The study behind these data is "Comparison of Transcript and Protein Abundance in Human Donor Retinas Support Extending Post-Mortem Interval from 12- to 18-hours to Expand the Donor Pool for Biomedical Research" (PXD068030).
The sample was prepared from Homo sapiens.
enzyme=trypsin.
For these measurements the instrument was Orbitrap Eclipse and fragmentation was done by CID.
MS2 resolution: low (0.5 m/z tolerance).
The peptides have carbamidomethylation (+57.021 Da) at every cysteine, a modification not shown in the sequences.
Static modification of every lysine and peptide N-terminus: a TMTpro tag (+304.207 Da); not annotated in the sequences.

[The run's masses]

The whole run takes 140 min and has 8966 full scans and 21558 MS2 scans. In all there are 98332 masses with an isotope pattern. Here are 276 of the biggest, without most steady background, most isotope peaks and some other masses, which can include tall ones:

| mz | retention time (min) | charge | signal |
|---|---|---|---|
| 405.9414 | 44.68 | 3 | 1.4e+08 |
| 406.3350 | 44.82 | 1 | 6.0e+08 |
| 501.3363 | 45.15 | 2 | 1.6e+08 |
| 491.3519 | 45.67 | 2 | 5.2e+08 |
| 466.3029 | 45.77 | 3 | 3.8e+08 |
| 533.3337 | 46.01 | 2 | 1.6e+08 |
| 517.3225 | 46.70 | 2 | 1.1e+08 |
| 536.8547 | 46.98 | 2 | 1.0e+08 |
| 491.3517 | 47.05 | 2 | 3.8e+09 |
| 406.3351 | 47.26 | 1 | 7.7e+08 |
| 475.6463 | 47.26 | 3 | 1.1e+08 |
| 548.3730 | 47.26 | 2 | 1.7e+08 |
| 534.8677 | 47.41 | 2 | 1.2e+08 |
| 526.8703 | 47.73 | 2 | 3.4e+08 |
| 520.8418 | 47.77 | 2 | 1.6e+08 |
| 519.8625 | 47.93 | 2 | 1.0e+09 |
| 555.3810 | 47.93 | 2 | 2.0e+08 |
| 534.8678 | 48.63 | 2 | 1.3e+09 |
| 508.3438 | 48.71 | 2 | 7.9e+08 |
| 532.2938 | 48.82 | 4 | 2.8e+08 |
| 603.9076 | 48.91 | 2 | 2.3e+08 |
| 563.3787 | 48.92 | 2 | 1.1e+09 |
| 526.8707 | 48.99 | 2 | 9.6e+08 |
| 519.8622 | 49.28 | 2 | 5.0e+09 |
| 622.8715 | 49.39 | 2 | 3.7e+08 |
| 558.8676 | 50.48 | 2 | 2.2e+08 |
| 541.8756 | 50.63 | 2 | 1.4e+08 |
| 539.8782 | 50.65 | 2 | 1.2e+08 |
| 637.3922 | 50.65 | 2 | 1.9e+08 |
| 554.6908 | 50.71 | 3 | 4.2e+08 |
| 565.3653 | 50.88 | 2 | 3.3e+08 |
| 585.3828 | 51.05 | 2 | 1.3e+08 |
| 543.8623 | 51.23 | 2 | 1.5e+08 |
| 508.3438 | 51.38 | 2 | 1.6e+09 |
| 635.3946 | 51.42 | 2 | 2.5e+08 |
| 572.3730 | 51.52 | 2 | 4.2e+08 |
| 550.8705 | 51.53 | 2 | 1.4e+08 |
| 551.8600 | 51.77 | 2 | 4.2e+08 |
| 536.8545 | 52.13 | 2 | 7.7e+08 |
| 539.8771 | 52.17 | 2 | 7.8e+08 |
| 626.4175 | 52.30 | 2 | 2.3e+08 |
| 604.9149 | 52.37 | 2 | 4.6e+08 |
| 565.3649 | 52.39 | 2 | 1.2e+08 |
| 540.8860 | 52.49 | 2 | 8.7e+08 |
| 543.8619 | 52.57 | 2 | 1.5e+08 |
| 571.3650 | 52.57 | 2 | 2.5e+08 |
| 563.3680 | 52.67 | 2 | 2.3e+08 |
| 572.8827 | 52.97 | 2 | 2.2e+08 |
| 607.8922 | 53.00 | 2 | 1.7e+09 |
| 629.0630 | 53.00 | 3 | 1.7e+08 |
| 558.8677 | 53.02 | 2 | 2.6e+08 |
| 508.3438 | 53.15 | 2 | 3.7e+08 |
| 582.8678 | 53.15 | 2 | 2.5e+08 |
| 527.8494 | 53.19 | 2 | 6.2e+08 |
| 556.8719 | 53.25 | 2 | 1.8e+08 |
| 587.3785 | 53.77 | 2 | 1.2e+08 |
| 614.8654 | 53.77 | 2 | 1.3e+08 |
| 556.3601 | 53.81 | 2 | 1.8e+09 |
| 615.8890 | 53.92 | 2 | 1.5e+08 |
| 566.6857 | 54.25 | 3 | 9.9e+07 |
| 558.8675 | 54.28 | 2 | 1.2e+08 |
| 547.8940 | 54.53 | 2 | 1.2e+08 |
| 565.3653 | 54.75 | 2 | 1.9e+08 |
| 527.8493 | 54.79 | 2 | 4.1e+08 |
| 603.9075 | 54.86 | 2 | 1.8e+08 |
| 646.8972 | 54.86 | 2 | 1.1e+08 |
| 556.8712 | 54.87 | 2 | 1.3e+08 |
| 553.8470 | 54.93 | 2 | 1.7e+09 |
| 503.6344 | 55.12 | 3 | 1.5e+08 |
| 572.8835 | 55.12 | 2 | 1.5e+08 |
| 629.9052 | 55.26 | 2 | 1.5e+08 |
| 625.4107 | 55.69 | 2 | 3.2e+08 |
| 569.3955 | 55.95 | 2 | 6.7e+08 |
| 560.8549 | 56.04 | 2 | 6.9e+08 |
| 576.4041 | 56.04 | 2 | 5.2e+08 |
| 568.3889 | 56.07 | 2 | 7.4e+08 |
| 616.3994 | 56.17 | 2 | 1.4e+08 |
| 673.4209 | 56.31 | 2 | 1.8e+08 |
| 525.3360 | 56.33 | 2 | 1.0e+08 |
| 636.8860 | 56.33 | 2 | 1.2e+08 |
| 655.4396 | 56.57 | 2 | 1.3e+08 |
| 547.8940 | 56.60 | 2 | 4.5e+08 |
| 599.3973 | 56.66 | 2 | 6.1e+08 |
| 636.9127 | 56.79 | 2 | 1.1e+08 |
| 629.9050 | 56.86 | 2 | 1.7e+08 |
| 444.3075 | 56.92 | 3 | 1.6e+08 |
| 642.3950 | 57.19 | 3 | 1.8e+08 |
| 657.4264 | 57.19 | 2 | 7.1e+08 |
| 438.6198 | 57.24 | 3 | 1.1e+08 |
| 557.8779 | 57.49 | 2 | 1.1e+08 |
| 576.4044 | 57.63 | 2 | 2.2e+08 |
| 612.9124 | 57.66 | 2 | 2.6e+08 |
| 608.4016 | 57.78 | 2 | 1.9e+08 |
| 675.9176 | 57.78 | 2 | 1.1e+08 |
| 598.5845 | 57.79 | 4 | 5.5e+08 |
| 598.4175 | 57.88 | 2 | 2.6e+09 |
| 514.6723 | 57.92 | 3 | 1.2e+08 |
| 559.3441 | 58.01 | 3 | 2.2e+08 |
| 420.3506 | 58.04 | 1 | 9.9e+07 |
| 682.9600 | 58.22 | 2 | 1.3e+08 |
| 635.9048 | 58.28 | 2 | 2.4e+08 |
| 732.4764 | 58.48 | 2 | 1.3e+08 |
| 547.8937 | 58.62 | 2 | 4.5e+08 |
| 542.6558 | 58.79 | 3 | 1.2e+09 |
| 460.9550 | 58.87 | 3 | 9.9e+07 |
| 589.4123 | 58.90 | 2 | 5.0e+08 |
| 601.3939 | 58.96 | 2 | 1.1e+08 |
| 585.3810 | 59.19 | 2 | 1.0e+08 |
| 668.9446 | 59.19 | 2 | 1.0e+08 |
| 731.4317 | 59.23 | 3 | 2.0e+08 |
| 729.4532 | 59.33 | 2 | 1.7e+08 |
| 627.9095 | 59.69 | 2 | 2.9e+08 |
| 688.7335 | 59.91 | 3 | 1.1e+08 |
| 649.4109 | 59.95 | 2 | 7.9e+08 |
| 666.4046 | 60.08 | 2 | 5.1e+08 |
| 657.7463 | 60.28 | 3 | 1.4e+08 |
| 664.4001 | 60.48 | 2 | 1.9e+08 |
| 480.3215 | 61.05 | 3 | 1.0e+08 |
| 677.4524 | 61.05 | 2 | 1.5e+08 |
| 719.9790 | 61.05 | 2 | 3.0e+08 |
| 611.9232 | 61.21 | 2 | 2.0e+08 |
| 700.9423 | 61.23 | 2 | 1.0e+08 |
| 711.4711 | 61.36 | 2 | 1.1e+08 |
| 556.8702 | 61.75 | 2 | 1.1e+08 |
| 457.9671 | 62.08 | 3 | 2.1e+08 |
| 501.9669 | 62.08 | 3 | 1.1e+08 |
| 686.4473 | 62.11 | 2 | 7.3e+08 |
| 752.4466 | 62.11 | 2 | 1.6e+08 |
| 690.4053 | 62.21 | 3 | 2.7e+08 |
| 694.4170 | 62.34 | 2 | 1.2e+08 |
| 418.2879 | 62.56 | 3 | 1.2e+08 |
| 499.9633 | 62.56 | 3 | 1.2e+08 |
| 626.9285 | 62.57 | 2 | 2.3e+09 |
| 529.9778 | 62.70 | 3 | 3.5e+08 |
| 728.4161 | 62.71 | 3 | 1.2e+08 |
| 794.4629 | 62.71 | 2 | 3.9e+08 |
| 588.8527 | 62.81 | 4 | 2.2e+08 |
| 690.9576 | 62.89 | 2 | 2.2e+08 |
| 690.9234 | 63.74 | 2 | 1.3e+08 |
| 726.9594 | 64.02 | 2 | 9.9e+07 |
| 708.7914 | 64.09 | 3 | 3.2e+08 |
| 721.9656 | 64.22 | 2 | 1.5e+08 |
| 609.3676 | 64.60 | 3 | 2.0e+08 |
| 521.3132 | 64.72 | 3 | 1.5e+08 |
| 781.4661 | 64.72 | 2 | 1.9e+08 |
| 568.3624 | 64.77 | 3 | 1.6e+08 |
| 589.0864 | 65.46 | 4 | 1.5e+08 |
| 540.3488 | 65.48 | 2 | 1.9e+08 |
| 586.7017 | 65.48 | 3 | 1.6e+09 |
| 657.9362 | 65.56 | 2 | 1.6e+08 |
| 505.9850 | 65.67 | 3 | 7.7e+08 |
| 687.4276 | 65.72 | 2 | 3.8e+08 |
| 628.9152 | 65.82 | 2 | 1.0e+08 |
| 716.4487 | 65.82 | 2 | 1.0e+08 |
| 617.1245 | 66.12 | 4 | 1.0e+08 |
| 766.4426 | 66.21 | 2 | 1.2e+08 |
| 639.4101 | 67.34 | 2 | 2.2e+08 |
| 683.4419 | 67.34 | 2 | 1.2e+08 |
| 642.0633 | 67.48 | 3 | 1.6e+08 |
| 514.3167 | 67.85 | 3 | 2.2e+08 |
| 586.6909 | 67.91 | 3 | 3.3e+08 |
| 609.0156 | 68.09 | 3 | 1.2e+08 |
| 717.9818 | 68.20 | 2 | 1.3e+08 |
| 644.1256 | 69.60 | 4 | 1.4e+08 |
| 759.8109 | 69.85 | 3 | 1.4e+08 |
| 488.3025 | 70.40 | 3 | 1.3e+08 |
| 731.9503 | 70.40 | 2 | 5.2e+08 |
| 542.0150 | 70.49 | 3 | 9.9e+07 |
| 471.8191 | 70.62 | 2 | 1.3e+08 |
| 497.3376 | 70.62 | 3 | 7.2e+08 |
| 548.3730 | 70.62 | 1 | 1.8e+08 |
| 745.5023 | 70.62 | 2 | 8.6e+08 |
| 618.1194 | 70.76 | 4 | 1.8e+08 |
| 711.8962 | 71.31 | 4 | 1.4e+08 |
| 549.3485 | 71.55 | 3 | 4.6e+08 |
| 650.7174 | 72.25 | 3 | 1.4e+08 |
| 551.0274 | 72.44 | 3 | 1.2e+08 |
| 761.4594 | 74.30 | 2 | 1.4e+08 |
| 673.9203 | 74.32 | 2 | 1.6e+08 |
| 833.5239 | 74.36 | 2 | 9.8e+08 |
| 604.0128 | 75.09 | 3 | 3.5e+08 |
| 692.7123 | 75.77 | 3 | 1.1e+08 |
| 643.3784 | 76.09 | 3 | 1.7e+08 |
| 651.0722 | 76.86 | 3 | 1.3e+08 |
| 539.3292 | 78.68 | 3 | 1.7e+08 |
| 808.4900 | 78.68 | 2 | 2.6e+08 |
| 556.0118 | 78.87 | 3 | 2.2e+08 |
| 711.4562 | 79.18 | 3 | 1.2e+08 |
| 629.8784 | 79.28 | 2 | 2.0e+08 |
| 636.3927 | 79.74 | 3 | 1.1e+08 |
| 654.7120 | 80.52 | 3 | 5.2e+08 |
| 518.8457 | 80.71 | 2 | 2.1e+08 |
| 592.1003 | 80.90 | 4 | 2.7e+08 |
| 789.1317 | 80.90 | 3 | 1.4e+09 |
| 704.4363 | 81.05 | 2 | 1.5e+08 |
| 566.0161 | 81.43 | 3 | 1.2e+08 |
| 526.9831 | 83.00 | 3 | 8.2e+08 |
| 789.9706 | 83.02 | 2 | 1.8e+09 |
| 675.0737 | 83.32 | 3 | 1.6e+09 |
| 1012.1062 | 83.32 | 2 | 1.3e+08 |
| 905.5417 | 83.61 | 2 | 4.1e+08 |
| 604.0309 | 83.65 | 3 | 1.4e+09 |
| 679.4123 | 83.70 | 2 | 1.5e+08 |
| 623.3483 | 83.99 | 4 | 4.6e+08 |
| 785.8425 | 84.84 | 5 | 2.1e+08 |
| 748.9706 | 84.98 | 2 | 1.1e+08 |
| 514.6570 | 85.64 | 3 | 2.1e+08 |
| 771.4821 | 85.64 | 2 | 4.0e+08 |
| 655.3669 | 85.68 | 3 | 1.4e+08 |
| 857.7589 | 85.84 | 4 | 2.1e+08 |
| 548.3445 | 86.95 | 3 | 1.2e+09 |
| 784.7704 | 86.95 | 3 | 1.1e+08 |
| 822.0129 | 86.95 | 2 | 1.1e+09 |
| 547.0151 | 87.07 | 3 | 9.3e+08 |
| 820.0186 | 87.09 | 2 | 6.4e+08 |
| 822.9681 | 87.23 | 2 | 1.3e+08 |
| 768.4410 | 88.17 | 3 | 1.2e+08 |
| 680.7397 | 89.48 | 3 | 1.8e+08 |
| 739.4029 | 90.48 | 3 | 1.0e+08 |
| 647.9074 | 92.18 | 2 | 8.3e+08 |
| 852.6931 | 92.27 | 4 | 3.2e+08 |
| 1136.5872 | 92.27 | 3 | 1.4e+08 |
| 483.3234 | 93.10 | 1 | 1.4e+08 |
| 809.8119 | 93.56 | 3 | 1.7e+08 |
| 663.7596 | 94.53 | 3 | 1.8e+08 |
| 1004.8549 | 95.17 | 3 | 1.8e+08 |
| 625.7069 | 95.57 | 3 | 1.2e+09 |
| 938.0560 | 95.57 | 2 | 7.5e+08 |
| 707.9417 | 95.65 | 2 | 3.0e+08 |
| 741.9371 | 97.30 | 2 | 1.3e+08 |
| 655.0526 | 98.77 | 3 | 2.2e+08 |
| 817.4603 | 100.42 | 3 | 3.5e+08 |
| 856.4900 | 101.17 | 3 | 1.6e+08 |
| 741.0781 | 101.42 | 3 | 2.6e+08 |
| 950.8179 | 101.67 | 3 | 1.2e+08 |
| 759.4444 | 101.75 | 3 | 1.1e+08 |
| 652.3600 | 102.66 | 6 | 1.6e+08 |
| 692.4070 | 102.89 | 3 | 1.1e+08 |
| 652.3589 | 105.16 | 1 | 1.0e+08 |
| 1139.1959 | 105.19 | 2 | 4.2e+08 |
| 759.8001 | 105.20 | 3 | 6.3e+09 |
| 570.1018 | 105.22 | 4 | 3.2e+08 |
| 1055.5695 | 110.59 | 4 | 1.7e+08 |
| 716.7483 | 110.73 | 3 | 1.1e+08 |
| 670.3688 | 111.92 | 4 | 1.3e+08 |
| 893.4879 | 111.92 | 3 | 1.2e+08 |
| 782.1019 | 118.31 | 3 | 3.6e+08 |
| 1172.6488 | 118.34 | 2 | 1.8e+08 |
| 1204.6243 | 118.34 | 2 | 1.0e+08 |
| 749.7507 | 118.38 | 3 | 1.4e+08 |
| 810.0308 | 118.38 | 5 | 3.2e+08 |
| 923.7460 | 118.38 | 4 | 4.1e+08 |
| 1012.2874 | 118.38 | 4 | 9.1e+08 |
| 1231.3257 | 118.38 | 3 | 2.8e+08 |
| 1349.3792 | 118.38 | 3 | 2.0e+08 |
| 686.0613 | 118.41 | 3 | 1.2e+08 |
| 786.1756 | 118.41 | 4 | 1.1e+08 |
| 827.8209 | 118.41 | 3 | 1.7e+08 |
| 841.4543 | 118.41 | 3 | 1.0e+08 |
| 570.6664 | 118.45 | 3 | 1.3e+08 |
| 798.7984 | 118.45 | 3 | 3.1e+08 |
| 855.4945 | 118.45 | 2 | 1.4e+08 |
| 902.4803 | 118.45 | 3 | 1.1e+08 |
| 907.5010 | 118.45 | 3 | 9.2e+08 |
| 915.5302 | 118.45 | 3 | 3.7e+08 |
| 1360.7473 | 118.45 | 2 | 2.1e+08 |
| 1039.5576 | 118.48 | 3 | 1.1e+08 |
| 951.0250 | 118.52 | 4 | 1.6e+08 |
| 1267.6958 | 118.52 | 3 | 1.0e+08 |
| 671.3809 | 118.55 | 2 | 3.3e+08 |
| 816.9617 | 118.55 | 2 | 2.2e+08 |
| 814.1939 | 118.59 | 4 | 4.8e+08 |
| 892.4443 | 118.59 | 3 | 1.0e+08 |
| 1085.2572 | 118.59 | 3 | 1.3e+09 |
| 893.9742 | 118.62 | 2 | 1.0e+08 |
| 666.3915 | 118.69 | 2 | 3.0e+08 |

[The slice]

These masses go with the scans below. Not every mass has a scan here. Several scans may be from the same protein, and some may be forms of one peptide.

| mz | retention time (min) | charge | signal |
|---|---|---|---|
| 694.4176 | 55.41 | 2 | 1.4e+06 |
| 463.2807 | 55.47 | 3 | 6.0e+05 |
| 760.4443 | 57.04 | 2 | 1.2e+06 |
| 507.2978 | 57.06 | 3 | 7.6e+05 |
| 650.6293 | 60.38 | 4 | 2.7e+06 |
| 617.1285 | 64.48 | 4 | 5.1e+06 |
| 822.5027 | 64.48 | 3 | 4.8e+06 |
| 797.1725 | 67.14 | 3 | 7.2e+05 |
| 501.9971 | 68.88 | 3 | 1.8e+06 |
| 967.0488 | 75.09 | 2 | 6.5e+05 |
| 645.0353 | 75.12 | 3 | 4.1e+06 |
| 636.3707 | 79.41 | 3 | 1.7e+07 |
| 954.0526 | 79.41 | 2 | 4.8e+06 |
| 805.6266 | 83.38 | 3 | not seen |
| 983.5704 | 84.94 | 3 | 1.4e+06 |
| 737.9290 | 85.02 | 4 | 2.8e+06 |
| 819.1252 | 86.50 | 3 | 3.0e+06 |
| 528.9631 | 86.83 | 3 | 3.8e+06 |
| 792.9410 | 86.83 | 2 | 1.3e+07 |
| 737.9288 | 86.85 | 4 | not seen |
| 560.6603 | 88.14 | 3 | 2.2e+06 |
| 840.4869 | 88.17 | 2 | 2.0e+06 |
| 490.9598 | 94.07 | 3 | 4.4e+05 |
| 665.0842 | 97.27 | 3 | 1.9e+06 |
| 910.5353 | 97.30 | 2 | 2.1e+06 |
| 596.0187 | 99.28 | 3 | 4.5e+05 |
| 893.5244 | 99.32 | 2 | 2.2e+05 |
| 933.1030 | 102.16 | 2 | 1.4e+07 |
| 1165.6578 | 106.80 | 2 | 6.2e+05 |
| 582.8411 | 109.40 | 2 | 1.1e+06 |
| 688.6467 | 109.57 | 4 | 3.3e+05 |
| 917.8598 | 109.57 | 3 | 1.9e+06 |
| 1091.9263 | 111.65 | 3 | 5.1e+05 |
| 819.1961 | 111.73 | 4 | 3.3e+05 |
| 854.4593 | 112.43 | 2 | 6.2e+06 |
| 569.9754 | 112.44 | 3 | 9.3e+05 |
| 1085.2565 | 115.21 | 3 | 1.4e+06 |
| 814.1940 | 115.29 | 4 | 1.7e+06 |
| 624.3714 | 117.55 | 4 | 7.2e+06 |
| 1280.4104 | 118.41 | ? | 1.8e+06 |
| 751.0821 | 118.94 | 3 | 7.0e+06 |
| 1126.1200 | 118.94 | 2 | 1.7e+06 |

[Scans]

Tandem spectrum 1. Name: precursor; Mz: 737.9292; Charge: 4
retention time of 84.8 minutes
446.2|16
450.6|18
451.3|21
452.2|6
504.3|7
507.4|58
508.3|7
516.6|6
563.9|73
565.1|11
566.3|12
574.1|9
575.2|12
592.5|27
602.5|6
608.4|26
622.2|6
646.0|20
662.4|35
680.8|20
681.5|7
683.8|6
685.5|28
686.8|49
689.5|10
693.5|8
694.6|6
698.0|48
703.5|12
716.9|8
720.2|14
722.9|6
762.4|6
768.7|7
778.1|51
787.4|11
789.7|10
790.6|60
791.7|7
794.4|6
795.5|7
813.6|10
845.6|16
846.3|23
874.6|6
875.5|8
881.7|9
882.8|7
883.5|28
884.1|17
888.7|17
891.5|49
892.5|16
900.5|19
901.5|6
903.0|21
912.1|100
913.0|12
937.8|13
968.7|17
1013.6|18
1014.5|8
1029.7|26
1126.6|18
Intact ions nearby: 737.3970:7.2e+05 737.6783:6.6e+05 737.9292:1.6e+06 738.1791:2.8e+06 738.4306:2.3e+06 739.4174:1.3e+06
Marked peaks: 912.1 [y12^2], 563.9 [b7^2], 790.6 [y9^2], 507.4 [b6^2], 778.1 [b12^2], 891.5 [y5], 698.0 [y7^2], 662.4 [y6^2 or y3-NH3], 685.5 [b10^2], 883.5 [y11^2], 1029.7 [b14^2], 451.3 [y1], 900.5 [b5], 1013.6 [b6], 1126.6 [b7], 968.7 [y13^2], 446.2 [y5^2], 892.5 [y5 iso1], 566.3 [y2], 787.4 [b4], 813.6 [b13^2], 1014.5 [b6 iso1], 901.5 [b5 iso1], 794.4 [y4], 452.2 [y1 iso1]
Possible peptides:
* ATFYLLIGN(+0.98)ANAAKPDLDK	fairly confident, 90%
* ATFYLLIGNAN(+0.98)AAKPDLDK	doubtful, 5%

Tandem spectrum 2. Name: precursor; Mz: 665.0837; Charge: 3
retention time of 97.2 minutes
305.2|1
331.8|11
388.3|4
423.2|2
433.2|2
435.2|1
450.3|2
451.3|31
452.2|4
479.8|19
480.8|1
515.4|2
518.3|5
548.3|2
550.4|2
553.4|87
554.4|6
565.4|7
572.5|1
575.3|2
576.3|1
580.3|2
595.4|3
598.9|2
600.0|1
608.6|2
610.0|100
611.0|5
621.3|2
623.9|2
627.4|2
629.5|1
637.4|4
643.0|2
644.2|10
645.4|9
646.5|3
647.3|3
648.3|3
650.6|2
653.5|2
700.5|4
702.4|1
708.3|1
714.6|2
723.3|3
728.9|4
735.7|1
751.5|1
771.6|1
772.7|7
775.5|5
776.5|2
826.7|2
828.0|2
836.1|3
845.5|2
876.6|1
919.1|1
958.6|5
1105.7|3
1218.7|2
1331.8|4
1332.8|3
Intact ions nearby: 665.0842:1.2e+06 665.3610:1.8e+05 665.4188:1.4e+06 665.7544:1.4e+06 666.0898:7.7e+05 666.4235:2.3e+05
Marked peaks: 610.0 [b8^2], 553.4 [b7^2], 451.3 [y1], 479.8 [b6^2], 331.8 [y3^2], 565.4 [y2], 518.3 [y6^2], 958.6 [b6], 775.5 [y4], 388.3 [y4^2], 452.2 [y1 iso1], 1331.8 [b9], 1332.8 [b9 iso1], 1105.7 [b7], 845.5 [b5], 433.2 [y1-H2O], 1218.7 [b8], 776.5 [y4 iso1]
Possible peptides:
* IGQELIFLLPNK	confident, 99%

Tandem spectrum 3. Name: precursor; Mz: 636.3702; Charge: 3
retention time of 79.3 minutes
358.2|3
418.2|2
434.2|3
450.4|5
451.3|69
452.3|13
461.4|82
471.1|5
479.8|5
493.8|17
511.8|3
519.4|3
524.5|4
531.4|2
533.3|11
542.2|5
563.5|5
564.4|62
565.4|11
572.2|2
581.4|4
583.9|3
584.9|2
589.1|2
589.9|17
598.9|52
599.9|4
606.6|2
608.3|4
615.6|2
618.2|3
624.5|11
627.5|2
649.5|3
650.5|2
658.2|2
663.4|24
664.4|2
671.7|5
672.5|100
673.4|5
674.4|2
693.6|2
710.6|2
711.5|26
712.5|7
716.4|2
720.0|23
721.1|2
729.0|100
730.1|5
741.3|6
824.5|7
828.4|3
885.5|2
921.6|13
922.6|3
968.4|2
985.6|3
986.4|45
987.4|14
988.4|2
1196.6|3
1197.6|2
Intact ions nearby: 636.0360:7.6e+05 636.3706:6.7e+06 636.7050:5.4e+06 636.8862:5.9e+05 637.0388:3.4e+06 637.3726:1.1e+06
Marked peaks: 672.5 [b9^2], 729.0 [b10^2], 461.4 [y5^2], 451.3 [y1], 564.4 [y2], 598.9 [b8^2], 986.4 [b6], 711.5 [y3], 663.4 [b9-H2O^2], 720.0 [b10-H2O^2], 589.9 [b8-H2O^2], 493.8 [b6^2], 987.4 [b6 iso1], 452.3 [y1 iso1], 921.6 [y5], 533.3 [b7-H2O^2], 565.4 [y2 iso1], 712.5 [y3 iso1], 824.5 [y4], 741.3 [b3], 542.2 [b7^2], 581.4 [b2], 1196.6 [b8], 922.6 [y5 iso1], 828.4 [b4], 583.9 [y8^2], 511.8 [y6^2], 968.4 [b6-H2O], 418.2 [b1], 885.5 [b5], 1197.6 [b8 iso1]
Possible peptides:
* LYCSGTPLFLK	confident, 99%

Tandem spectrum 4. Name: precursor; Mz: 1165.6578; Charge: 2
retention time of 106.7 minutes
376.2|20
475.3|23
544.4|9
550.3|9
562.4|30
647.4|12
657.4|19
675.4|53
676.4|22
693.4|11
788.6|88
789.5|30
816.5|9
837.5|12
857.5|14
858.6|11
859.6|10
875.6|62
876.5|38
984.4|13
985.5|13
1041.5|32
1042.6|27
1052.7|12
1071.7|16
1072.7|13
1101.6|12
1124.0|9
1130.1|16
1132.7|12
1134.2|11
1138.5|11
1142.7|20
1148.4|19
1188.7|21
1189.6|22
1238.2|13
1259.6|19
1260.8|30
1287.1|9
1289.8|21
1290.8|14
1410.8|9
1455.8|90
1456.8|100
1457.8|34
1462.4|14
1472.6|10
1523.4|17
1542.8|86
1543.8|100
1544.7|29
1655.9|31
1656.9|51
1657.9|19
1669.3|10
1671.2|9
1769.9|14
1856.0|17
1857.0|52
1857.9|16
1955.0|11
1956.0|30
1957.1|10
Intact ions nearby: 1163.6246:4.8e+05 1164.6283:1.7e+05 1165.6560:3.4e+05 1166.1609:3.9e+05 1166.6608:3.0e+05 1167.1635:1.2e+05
Marked peaks: 1456.8 [y13 iso1], 1543.8 [y14 iso1], 1455.8 [y13], 788.6 [b5], 1542.8 [y14], 875.6 [b6], 675.4 [b4], 876.5 [b6 iso1], 1041.5 [y9], 1655.9 [y15], 562.4 [b3], 789.5 [b5 iso1], 1042.6 [y9 iso1], 475.3 [b2], 676.4 [b4 iso1], 1289.8 [b10], 1188.7 [y10], 376.2 [b1], 1142.7 [b9], 657.4 [b4-H2O], 1259.6 [y11], 1856.0 [y17], 1071.7 [b8], 857.5 [b6-H2O], 1290.8 [b10 iso1], 984.4 [y8], 1072.7 [b8 iso1], 837.5 [y7], 647.4 [a4], 1955.0 [y18], 550.3 [y4], 544.4 [b3-H2O]
Possible peptides:
* AVSLLSPVAFGFGTEYLVR	confident, 99%

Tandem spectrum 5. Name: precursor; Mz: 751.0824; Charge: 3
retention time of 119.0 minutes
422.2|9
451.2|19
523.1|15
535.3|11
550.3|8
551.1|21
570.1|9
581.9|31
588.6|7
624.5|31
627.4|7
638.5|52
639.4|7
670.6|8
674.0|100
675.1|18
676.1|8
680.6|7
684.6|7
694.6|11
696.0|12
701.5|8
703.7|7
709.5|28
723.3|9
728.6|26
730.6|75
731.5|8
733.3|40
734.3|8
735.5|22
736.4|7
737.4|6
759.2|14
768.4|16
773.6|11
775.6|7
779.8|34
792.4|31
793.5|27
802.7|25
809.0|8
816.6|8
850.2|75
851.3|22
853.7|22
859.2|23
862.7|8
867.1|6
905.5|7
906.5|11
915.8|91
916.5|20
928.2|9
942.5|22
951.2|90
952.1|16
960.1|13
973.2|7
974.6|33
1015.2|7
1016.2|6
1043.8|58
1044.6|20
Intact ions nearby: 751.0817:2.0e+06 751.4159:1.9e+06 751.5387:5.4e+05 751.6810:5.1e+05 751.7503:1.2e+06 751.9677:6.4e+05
Marked peaks: 674.0 [b10^2], 915.8 [b15^2], 951.2 [b16^2], 850.2 [b14-H2O^2], 730.6 [b11^2], 1043.8 [b18^2], 638.5 [b9^2], 792.4 [y8], 802.7 [b13^2], 859.2 [b14^2], 735.5 [y7], 759.2 [b12^2], 906.5 [b15-H2O^2], 535.3 [y5], 422.2 [y4], 701.5 [b3-H2O], 1015.2 [b17^2], 905.5 [y9], 736.4 [y7 iso1]
Possible peptides:
* LDWATAEALALGSLLAQGF	fairly confident, 90%

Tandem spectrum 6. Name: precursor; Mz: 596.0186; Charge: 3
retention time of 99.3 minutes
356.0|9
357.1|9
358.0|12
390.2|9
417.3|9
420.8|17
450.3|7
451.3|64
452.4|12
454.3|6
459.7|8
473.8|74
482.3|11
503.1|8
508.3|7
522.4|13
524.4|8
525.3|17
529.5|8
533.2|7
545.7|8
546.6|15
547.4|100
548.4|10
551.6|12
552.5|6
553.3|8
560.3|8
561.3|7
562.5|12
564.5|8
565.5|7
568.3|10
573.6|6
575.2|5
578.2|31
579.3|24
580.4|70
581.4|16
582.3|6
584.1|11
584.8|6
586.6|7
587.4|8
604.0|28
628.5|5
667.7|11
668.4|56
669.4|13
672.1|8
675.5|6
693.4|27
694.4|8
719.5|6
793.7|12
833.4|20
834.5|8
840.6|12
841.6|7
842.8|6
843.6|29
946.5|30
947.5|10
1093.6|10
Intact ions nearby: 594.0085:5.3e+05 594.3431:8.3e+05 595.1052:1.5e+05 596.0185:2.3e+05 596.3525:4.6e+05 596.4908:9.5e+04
Marked peaks: 547.4 [b6^2], 473.8 [b5^2], 580.4 [y2], 451.3 [y1], 668.4 [b8^2], 946.5 [b5], 604.0 [b7^2], 693.4 [y3], 833.4 [b4], 420.8 [y4^2], 581.4 [y2 iso1], 840.6 [y4], 452.4 [y1 iso1], 947.5 [b5 iso1], 1093.6 [b6], 417.3 [b4^2], 834.5 [b4 iso1], 694.4 [y3 iso1], 841.6 [y4 iso1], 719.5 [b3]
Possible peptides:
* DIWNIFLEK	confident, 99%

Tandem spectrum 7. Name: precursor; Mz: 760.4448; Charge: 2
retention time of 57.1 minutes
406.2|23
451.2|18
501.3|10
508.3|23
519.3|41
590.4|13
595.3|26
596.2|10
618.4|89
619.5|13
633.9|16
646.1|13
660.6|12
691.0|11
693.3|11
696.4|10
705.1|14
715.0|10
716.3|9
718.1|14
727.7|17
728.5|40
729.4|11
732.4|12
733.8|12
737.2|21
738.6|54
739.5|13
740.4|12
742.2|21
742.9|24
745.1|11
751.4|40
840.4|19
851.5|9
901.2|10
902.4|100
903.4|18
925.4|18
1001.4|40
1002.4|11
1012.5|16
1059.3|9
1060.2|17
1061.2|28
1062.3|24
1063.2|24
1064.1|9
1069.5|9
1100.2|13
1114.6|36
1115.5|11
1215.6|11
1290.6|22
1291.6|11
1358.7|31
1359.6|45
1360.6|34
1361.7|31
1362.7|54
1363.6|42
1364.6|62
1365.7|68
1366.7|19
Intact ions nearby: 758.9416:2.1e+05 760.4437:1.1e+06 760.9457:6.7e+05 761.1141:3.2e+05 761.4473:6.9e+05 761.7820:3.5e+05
Marked peaks: 902.4 [y5], 618.4 [b3], 519.3 [b2], 751.4 [p-H2O^2], 1001.4 [y6], 1114.6 [y7], 595.3 [y3], 508.3 [y2], 406.2 [b1], 451.2 [y1], 903.4 [y5 iso1], 925.4 [b5], 1012.5 [b6], 619.5 [b3 iso1], 590.4 [a3], 1002.4 [y6 iso1], 1115.5 [y7 iso1], 501.3 [b2-H2O], 596.2 [y3 iso1], 1069.5 [b7]
Possible peptides:
* TLVFCSGK	confident, 98%

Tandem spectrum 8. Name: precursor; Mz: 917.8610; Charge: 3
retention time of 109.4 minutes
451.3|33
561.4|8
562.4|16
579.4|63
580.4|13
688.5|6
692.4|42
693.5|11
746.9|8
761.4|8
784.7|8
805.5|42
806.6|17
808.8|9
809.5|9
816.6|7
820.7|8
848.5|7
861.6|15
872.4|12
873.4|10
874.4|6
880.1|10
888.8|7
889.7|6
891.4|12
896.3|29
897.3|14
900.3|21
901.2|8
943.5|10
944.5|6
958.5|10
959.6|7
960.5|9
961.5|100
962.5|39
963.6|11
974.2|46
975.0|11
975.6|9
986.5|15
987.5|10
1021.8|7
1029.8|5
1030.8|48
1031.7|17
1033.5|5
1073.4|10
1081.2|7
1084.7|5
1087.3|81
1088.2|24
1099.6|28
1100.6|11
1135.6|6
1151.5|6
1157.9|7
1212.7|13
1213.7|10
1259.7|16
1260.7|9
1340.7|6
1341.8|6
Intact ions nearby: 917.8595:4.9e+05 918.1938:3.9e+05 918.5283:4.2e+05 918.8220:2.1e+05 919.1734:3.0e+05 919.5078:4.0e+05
Marked peaks: 961.5 [b6], 1087.3 [b17^2], 579.4 [y2], 1030.8 [b16^2], 974.2 [b15^2], 805.5 [y4], 692.4 [y3], 962.5 [b6 iso1], 451.3 [y1], 896.3 [y13^2], 806.6 [y4 iso1], 562.4 [y2-NH3], 1259.7 [b9], 580.4 [y2 iso1], 693.5 [y3 iso1], 943.5 [b6-H2O or y14-H2O^2], 880.1 [b13-H2O^2], 808.8 [b12^2], 1260.7 [b9 iso1], 975.6 [y6], 761.4 [b4], 561.4 [y2-H2O], 746.9 [y10^2], 848.5 [b5], 1135.6 [y7]
Possible peptides:
* LDDLSLPSNPFLCGILIQK	confident, 99%

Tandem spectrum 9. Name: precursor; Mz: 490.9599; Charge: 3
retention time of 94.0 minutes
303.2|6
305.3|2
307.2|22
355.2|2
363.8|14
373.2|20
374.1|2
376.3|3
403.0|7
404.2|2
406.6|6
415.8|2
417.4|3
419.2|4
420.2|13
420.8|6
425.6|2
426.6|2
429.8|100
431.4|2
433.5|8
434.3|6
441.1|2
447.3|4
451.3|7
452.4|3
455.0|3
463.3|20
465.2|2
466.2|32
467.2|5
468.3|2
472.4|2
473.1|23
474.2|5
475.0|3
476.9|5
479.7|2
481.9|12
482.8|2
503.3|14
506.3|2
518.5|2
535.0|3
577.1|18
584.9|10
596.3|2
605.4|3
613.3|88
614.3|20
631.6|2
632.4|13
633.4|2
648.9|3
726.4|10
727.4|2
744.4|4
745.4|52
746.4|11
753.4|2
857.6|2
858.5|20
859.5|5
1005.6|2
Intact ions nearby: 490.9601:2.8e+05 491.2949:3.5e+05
Marked peaks: 429.8 [b5^2], 613.3 [y4], 745.4 [b4], 466.2 [y3], 307.2 [y4^2], 373.2 [b4^2], 614.3 [y4 iso1], 858.5 [b5], 363.8 [y5^2], 503.3 [b6^2], 632.4 [b3], 420.2 [y6^2], 746.4 [b4 iso1], 726.4 [y5], 584.9 [b7^2], 303.2 [y2], 859.5 [b5 iso1], 467.2 [y3 iso1], 648.9 [b8^2], 376.3 [a1], 633.4 [b3 iso1], 727.4 [y5 iso1], 1005.6 [b6]
Possible peptides:
* VLDLIFYQR	confident, 99%

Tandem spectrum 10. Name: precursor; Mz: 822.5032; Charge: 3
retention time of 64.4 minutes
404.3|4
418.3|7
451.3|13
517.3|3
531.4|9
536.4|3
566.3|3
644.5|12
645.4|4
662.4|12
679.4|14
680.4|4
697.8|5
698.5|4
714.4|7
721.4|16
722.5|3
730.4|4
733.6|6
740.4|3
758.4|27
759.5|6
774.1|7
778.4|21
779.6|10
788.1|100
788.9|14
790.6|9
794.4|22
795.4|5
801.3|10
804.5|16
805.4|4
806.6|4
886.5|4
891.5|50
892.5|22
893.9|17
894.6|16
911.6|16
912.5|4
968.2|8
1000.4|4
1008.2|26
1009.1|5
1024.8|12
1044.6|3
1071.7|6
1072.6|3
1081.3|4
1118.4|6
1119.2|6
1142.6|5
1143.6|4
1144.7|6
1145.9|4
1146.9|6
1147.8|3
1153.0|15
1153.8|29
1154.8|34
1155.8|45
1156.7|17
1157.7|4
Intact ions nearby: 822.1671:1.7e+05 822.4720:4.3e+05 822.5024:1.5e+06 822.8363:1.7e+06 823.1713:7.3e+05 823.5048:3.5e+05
Compared with scan 1, this peptide measures about 483.20 Da lighter. Shared peaks include that scan's y1, y2, y4, y5, y9^2, y12^2 and y13^2. Moved by the same mass, divided by the ion's charge: that scan's b12^2 to 536.4 (b8^2 here), b14^2 to 788.1 (b10^2 here).
Marked peaks: 788.1 [b10^2], 891.5 [y5], 1008.2 [b14^2], 892.5 [y5 iso1], 794.4 [y4], 893.9 [b12^2], 911.6 [y12^2], 679.4 [y3], 451.3 [y1], 1024.8 [y14^2], 644.5 [b3], 662.4 [y6^2 or y3-NH3], 790.6 [y9^2], 531.4 [b2], 968.2 [y13^2], 418.3 [b1], 733.6 [y8^2], 1071.7 [b8], 1142.6 [b9], 795.4 [y4 iso1], 886.5 [b6], 680.4 [y3 iso1], 1143.6 [b9 iso1], 645.4 [b3 iso1], 1072.6 [b8 iso1], 566.3 [y2], 536.4 [b8^2]
Possible peptides:
* LLIGNANAAKPDLDK	confident, 99%

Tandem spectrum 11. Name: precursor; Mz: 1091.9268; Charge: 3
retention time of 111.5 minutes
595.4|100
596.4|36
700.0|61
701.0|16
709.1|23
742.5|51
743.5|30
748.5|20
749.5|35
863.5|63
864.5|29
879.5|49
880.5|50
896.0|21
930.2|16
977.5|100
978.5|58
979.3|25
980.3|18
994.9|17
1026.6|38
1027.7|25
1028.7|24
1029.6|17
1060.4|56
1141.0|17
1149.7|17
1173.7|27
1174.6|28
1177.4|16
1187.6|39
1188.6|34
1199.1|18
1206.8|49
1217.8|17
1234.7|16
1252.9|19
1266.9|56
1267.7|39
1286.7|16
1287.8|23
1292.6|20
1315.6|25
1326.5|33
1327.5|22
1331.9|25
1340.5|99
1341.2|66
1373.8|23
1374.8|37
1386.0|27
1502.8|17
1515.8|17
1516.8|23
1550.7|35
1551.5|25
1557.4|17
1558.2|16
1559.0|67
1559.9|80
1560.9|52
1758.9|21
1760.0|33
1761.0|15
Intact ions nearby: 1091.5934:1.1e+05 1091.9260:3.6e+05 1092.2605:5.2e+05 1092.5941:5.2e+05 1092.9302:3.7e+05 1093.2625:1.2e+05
Marked peaks: 595.4 [y5], 977.5 [b6], 1340.5 [b21^2], 1559.9 [y13 iso1], 1559.0 [y13], 863.5 [b5], 978.5 [b6 iso1], 1266.9 [b20^2], 742.5 [y6], 879.5 [y7], 1187.6 [b8], 1026.6 [y8], 596.4 [y5 iso1], 1550.7 [b25^2], 1188.6 [b8 iso1], 743.5 [y6 iso1], 864.5 [b5 iso1], 1173.7 [y9], 1027.7 [y8 iso1], 1315.6 [b9], 1373.8 [y11], 709.1 [b10^2], 1758.9 [y15], 748.5 [b4], 1515.8 [b11], 994.9 [b16^2], 1286.7 [y10]
Possible peptides:
* SENLDNPIQTVSLGQSLFFHFPPLLR	confident, 99%

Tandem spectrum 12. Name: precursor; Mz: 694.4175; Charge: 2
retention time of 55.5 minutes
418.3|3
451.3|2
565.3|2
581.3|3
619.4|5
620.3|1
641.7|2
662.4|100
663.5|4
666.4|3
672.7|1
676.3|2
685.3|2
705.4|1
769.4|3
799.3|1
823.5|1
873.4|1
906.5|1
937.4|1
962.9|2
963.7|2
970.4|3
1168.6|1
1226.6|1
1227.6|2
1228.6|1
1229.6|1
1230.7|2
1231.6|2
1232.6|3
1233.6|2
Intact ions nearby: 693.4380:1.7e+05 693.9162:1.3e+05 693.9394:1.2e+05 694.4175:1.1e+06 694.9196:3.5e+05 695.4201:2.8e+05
Marked peaks: 619.4 [y3], 769.4 [b4], 418.3 [b1], 970.4 [y6], 451.3 [y1], 620.3 [y3 iso1]
Possible peptides:
* LFGM(+15.99)PAK	fairly confident, 90%

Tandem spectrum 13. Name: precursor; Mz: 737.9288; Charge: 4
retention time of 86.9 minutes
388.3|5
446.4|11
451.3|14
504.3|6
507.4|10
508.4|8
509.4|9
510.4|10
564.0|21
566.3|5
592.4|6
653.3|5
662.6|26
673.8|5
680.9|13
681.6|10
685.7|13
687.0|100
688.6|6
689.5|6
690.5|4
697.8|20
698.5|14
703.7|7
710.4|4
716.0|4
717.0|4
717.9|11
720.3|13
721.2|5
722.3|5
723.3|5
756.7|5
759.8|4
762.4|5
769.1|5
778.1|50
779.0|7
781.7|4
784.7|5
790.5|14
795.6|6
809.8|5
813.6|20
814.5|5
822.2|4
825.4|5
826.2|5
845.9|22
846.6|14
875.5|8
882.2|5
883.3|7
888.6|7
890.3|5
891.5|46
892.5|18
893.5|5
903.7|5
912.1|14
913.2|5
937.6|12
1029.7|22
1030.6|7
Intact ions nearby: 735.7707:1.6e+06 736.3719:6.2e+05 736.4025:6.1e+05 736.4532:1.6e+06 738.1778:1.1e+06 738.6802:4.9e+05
Same precursor as scan 1, but 2 min later. Shared peaks include scan 1's b13^2, b14^2, y1, y2, y5, y5^2, y9^2 and y12^2.
Marked peaks: 778.1 [b12^2], 891.5 [y5], 1029.7 [b14^2], 564.0 [b7^2], 813.6 [b13^2], 892.5 [y5 iso1], 912.1 [y12^2], 451.3 [y1], 790.5 [y9^2], 685.7 [b10^2], 446.4 [y5^2], 507.4 [b6^2], 826.2 [y10^2], 566.3 [y2]
Possible peptides:
* ATFYLLIGN(+0.98)ANAAKPDLDK	fairly confident, 90%

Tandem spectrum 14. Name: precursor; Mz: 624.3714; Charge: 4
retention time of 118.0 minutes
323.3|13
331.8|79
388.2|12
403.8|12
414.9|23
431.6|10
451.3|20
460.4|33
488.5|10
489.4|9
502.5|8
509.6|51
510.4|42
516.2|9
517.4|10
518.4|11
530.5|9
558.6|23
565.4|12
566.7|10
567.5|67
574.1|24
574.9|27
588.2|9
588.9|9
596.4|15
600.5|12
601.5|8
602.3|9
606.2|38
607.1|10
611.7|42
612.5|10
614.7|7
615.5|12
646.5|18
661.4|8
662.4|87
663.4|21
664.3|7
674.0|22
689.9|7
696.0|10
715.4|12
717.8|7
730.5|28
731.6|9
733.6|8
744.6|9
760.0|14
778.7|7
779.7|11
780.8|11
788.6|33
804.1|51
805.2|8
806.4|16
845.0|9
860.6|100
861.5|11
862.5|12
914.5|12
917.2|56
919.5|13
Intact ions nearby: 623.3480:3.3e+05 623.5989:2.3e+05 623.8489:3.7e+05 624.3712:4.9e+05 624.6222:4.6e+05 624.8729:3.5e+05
Compared with scan 2, this peptide measures about 501.23 Da heavier. The peaks in common include that scan's y1, y2 and y3^2. Shifted by that mass, divided by the ion's charge: scan 2's b6^2 to 730.5 (b10^2 here), b7^2 to 804.1 (b11^2 here), b8^2 to 860.6 (b12^2 here).
Marked peaks: 860.6 [b12^2], 662.4 [y3], 331.8 [y3^2], 917.2 [b13^2], 804.1 [b11^2], 788.6 [y11^2], 730.5 [b10^2], 674.0 [b9^2], 663.4 [y3 iso1], 451.3 [y1], 646.5 [b3], 806.4 [b4], 760.0 [y10^2], 919.5 [b5], 565.4 [y2], 517.4 [b2], 696.0 [y9^2], 845.0 [y12^2]
Possible peptides:
* LVECIGQELIFLLPNK	confident, 99%

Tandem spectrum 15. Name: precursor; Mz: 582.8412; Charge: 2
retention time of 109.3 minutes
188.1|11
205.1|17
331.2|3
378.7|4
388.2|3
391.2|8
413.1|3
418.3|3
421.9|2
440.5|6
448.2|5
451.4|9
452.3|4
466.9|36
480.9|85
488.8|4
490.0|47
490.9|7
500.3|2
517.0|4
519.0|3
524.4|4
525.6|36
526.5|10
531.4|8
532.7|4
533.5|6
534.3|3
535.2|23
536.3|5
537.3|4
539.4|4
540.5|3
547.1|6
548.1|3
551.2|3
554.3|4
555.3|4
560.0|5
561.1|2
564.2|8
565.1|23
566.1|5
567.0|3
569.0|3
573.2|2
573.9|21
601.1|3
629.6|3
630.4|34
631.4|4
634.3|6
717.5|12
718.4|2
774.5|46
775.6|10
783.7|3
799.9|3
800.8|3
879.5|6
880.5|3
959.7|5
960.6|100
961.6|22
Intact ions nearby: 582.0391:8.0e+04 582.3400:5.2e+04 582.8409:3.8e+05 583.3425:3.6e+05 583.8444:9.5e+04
Marked peaks: 960.6 [b6], 774.5 [b5], 630.4 [b3], 535.2 [y4], 961.6 [b6 iso1], 573.9 [p-H2O^2], 205.1 [y1], 717.5 [b4], 188.1 [y1-NH3], 775.6 [b5 iso1], 531.4 [b2], 391.2 [y2], 634.3 [y5], 536.3 [y4 iso1], 448.2 [y3], 631.4 [b3 iso1], 418.3 [b1], 718.4 [b4 iso1]
Possible peptides:
* LLVSGWW	confident, 99%

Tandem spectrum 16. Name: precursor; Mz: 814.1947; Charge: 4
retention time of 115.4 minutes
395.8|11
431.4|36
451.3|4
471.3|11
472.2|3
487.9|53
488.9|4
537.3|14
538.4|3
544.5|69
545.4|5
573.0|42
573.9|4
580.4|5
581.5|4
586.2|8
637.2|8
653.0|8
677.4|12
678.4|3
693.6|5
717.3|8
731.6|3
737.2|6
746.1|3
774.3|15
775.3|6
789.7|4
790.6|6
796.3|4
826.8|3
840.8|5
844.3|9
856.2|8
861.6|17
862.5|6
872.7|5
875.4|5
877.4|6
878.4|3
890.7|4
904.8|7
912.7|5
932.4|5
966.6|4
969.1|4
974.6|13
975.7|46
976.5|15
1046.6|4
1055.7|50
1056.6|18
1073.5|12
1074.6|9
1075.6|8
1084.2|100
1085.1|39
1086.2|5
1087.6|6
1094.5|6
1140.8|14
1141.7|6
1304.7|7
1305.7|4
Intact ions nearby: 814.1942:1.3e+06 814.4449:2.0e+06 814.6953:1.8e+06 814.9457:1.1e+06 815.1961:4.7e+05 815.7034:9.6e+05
Marked peaks: 1084.2 [y20^2], 544.5 [b8^2], 487.9 [b7^2], 1055.7 [y19^2], 975.7 [y18^2], 573.0 [b9^2], 431.4 [b6^2], 861.6 [b6], 774.3 [y7], 1140.8 [y21^2], 537.3 [y10^2], 974.6 [b7], 1073.5 [y10], 677.4 [b4], 471.3 [y4], 1074.6 [y10 iso1], 586.2 [y5], 653.0 [b10^2], 717.3 [y6], 856.2 [b14^2], 1304.7 [b10], 1087.6 [b8], 775.3 [y7 iso1], 790.6 [b5], 862.5 [b6 iso1], 875.4 [y8], 912.7 [b15^2], 1305.7 [b10 iso1], 969.1 [b16^2], 678.4 [b4 iso1], 472.2 [y4 iso1]
Possible peptides:
* LSTAIALIGCPPLVLLDEPTTGMDPQAR	confident, 99%

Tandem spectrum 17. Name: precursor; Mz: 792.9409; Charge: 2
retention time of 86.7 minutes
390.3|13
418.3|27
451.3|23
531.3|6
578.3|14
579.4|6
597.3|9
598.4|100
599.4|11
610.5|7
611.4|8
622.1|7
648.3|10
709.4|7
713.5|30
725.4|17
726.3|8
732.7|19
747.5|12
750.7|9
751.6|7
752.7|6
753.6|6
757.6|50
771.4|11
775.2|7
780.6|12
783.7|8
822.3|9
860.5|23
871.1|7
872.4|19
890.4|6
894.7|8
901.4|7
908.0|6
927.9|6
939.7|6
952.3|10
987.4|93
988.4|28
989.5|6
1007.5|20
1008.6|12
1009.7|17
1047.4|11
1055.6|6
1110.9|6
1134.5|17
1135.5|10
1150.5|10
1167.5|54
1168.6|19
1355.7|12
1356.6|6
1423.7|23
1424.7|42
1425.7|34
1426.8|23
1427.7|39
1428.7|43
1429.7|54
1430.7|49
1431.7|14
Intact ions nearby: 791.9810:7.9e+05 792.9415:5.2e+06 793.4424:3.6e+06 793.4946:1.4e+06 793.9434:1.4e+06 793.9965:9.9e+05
Marked peaks: 598.4 [y2], 987.4 [b5], 1167.5 [y6], 713.5 [y3], 988.4 [b5 iso1], 418.3 [b1], 451.3 [y1], 860.5 [y4], 1007.5 [y5], 1168.6 [y6 iso1], 872.4 [b4], 725.4 [b3], 1134.5 [b6], 578.3 [b2], 390.3 [a1], 1008.6 [y5 iso1], 599.4 [y2 iso1], 1150.5 [y6-NH3], 1135.5 [b6 iso1], 783.7 [p-H2O^2], 726.3 [b3 iso1], 579.4 [b2 iso1]
Possible peptides:
* ICFFDFK	confident, 99%

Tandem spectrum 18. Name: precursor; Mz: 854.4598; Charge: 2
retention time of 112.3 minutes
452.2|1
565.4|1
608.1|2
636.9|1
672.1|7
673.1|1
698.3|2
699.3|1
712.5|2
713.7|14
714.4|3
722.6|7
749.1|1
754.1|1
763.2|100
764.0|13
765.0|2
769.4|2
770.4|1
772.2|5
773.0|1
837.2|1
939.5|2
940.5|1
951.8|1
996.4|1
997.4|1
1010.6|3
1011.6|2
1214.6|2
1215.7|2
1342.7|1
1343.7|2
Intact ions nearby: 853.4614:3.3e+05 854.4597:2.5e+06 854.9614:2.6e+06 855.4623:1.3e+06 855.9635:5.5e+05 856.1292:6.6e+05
Marked peaks: 1010.6 [b7], 712.5 [b3], 1011.6 [b7 iso1], 698.3 [y7], 1214.6 [b9], 1342.7 [b11]
Possible peptides:
* FLFGGLAGM(+15.99)GATVF	fairly confident, 90%

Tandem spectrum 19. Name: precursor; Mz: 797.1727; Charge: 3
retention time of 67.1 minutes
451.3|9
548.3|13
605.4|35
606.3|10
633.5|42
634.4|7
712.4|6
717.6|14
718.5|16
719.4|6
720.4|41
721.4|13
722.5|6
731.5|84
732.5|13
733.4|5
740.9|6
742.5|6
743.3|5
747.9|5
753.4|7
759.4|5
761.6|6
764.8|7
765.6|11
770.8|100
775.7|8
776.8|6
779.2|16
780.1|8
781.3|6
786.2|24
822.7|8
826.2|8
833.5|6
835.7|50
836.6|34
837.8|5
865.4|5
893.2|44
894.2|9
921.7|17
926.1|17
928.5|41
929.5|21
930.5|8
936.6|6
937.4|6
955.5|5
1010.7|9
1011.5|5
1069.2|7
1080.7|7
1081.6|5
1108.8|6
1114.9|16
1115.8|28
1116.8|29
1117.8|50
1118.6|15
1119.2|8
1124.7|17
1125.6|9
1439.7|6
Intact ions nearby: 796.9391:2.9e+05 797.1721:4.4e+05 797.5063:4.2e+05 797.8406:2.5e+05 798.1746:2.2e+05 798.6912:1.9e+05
Marked peaks: 731.5 [b8^2], 835.7 [y10^2], 893.2 [b11^2], 633.5 [b6^2], 928.5 [y6], 720.4 [b4], 605.4 [y3], 929.5 [y6 iso1], 921.7 [b12^2], 1124.7 [y8], 779.2 [y9^2], 718.5 [y4], 548.3 [y2], 721.4 [b4 iso1], 1125.6 [y8 iso1], 451.3 [y1], 833.5 [b5], 719.4 [y4 iso1]
Possible peptides:
* N(+0.98)VSNLKPVPLIGPK	tentative, 60%
* NVSN(+0.98)LKPVPLIGPK	doubtful, 35%

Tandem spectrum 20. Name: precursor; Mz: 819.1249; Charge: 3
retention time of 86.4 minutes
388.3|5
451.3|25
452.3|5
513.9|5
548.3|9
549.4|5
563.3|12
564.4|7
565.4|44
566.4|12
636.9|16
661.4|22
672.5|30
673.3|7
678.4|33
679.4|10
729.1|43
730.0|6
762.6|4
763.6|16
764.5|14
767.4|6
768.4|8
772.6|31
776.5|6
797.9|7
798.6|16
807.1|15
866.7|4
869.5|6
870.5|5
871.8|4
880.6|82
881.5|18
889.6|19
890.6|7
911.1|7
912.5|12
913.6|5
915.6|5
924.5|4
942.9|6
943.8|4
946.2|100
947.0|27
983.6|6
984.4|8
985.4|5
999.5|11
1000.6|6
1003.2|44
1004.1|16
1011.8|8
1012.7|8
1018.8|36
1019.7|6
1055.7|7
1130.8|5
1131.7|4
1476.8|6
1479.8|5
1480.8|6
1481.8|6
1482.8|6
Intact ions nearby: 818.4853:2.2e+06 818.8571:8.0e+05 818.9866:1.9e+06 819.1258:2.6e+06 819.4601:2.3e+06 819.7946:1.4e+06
Marked peaks: 946.2 [b15^2], 880.6 [b14-H2O^2], 1003.2 [b16^2], 565.4 [y2], 729.1 [b11^2], 1018.8 [y16^2], 678.4 [y3], 772.6 [b12^2], 672.5 [b10^2], 451.3 [y1], 661.4 [y3-NH3], 889.6 [b14^2], 636.9 [b9^2], 763.6 [b12-H2O^2], 807.1 [b13-H2O^2], 566.4 [y2 iso1], 912.5 [y5], 563.3 [b8^2], 999.5 [y6], 679.4 [y3 iso1], 548.3 [y2-NH3], 1000.6 [y6 iso1], 452.3 [y1 iso1], 513.9 [b7^2], 913.6 [y5 iso1]
Possible peptides:
* NHQDVAGVFALSSFLNK	confident, 99%

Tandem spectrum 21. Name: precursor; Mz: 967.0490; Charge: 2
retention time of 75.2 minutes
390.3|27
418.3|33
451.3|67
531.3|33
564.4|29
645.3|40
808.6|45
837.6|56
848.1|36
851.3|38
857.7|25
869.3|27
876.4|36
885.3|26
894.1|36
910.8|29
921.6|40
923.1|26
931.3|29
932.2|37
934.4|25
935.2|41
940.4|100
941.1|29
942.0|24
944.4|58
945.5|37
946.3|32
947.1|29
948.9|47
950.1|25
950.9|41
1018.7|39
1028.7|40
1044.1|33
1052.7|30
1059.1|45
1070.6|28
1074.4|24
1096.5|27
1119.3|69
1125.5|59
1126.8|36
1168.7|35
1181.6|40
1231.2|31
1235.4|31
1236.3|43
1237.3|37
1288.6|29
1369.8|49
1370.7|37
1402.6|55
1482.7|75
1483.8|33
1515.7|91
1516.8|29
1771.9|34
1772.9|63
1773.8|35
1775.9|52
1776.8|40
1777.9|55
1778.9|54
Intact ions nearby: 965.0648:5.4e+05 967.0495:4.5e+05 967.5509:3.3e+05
Marked peaks: 1515.7 [y9], 1482.7 [b9], 451.3 [y1], 1125.5 [y6], 837.6 [y4], 1402.6 [y8], 1369.8 [b8], 808.6 [b4], 645.3 [b3], 1370.7 [b8 iso1], 418.3 [b1], 1483.8 [b9 iso1], 531.3 [b2], 1516.8 [y9 iso1], 564.4 [y2], 1288.6 [y7], 390.3 [a1], 1096.5 [b6]
Possible peptides:
* ILNYCQCLLK	confident, 99%

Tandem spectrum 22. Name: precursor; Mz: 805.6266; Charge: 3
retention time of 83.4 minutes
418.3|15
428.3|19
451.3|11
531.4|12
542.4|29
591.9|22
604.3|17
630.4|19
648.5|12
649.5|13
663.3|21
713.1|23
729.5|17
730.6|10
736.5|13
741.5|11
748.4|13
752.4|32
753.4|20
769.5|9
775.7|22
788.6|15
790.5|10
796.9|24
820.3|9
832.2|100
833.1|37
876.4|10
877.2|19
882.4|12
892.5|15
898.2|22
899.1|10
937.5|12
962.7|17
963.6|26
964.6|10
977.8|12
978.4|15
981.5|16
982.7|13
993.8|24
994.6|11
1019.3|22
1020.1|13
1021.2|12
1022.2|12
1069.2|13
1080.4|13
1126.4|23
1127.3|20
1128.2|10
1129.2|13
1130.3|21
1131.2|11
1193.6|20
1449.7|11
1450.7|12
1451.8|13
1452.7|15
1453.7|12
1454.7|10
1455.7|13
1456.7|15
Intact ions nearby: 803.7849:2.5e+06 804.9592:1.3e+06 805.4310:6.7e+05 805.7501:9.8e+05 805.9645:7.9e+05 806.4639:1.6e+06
Marked peaks: none
Possible peptides: no reliable match

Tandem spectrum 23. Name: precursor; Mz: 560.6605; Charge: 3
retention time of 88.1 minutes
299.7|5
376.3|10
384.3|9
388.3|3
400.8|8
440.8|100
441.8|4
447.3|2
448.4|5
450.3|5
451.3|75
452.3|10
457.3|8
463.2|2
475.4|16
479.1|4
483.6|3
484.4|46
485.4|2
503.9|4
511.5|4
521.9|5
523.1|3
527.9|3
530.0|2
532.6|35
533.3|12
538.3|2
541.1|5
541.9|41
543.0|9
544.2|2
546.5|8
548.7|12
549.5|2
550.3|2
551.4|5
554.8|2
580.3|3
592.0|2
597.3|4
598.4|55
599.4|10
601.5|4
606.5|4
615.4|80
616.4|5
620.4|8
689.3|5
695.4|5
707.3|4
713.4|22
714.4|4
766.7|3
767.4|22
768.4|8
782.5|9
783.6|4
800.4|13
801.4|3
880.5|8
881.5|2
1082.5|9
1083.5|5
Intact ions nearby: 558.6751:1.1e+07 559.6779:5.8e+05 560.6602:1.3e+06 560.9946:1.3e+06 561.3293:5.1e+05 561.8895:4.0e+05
Marked peaks: 440.8 [b5^2], 615.4 [b8^2], 451.3 [y1], 598.4 [y2], 484.4 [b6^2], 541.9 [b7^2], 532.6 [b7-H2O^2], 767.4 [b4], 713.4 [y3], 475.4 [b6-H2O^2], 800.4 [y4], 599.4 [y2 iso1], 452.3 [y1 iso1], 376.3 [b1], 384.3 [b4^2], 1082.5 [b7], 768.4 [b4 iso1], 400.8 [y4^2], 620.4 [b3], 457.3 [y5^2], 880.5 [b5], 695.4 [y3-H2O], 1083.5 [b7 iso1], 299.7 [y2^2], 714.4 [y3 iso1], 580.3 [y2-H2O], 801.4 [y4 iso1], 881.5 [b5 iso1]
Possible peptides:
* APFFLSDFK	confident, 99%

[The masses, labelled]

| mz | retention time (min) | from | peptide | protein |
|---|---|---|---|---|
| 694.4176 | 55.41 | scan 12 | LFGM(+15.99)PAK | SLC4A7 (or a close relative) |
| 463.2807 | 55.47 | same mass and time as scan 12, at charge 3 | LFGM(+15.99)PAK | SLC4A7 (or a close relative) |
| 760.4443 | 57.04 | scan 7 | TLVFCSGK | DHTKD1 |
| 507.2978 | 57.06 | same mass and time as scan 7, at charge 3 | TLVFCSGK | DHTKD1 |
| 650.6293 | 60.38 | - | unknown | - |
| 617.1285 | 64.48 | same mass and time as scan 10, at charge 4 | LLIGNANAAKPDLDK | TOMM70 |
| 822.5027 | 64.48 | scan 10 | LLIGNANAAKPDLDK | TOMM70 |
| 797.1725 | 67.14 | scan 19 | N(+0.98)VSNLKPVPLIGPK (site uncertain) | SCCPDH |
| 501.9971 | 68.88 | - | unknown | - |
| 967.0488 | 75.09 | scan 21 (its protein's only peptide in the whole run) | ILNYCQCLLK | AIPL1 (rests on one peptide) |
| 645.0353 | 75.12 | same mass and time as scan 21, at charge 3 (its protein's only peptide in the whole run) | ILNYCQCLLK | AIPL1 (rests on one peptide) |
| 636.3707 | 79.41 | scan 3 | LYCSGTPLFLK | ABCA4 |
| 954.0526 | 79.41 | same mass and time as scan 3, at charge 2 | LYCSGTPLFLK | ABCA4 |
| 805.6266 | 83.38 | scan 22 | unknown | - |
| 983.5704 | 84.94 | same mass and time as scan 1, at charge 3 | ATFYLLIGN(+0.98)ANAAKPDLDK (site uncertain) | TOMM70 |
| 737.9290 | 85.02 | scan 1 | ATFYLLIGN(+0.98)ANAAKPDLDK (site uncertain) | TOMM70 |
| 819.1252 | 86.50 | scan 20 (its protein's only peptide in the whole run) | NHQDVAGVFALSSFLNK | LYPLAL1 (rests on one peptide) |
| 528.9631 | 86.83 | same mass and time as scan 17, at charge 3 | ICFFDFK | TM7SF2 |
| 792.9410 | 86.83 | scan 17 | ICFFDFK | TM7SF2 |
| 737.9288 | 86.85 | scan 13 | ATFYLLIGN(+0.98)ANAAKPDLDK | TOMM70 |
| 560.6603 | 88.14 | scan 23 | APFFLSDFK | SLC4A7 |
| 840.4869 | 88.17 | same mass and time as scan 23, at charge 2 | APFFLSDFK | SLC4A7 |
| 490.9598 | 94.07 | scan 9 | VLDLIFYQR | ARHGEF11 |
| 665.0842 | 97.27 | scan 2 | IGQELIFLLPNK | ABCA4 |
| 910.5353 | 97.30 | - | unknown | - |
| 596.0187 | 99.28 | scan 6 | DIWNIFLEK | ARHGEF11 |
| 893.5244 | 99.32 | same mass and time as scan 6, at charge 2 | DIWNIFLEK | ARHGEF11 |
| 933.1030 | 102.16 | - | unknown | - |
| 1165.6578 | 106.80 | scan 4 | AVSLLSPVAFGFGTEYLVR | ABCA4 |
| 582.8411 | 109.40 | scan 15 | LLVSGWW | TM7SF2 (or a close relative) |
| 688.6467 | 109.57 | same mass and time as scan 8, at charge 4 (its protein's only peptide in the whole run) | LDDLSLPSNPFLCGILIQK | ZFYVE16 (rests on one peptide) |
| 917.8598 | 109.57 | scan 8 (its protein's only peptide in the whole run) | LDDLSLPSNPFLCGILIQK | ZFYVE16 (rests on one peptide) |
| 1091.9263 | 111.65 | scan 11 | SENLDNPIQTVSLGQSLFFHFPPLLR | NOMO1 (or a close relative) |
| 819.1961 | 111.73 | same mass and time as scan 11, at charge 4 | SENLDNPIQTVSLGQSLFFHFPPLLR | NOMO1 (or a close relative) |
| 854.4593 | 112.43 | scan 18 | FLFGGLAGM(+15.99)GATVF | SLC25A11 |
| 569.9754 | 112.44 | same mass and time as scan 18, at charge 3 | FLFGGLAGM(+15.99)GATVF | SLC25A11 |
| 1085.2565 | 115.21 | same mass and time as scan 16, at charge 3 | LSTAIALIGCPPLVLLDEPTTGMDPQAR | ABCA4 |
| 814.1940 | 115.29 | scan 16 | LSTAIALIGCPPLVLLDEPTTGMDPQAR | ABCA4 |
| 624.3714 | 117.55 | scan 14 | LVECIGQELIFLLPNK | ABCA4 |
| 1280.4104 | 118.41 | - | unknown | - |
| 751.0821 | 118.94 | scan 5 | LDWATAEALALGSLLAQGF | DHTKD1 |
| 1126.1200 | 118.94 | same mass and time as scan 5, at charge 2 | LDWATAEALALGSLLAQGF | DHTKD1 |

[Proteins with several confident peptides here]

- Scans 1, 10 and 13: 2 peptides of Mitochondrial import receptor subunit TOM70 (TOMM70, O94826). These scans cover residues 336-354 of its 608 residues.
- Scans 2, 3, 4, 14 and 16: 5 peptides of Retinal-specific phospholipid-transporting ATPase ABCA4 (ABCA4, P78363). These scans cover residues 793-811, 1138-1148, 1221-1236 and 2079-2106 of its 2273 residues.
- Scans 5 and 7: 2 peptides of 2-oxoadipate dehydrogenase complex component E1 (DHTKD1, Q96HY7). These scans cover residues 569-587 and 804-811 of its 919 residues.
- Scans 6 and 9: 2 peptides of Rho guanine nucleotide exchange factor 11 (ARHGEF11, O15085). These scans cover residues 363-371 and 755-763 of its 1522 residues.
- Scans 12 and 23: 2 peptides of Sodium bicarbonate cotransporter 3 (SLC4A7, Q9Y6M7). These scans cover residues 593-601 and 1060-1066 of its 1214 residues. 1 of the peptides could also come from a close relative.
- Scans 15 and 17: 2 peptides of Delta(14)-sterol reductase TM7SF2 (TM7SF2, O76062). These scans cover residues 183-189 and 337-343 of its 418 residues. 1 of the peptides could also come from a close relative.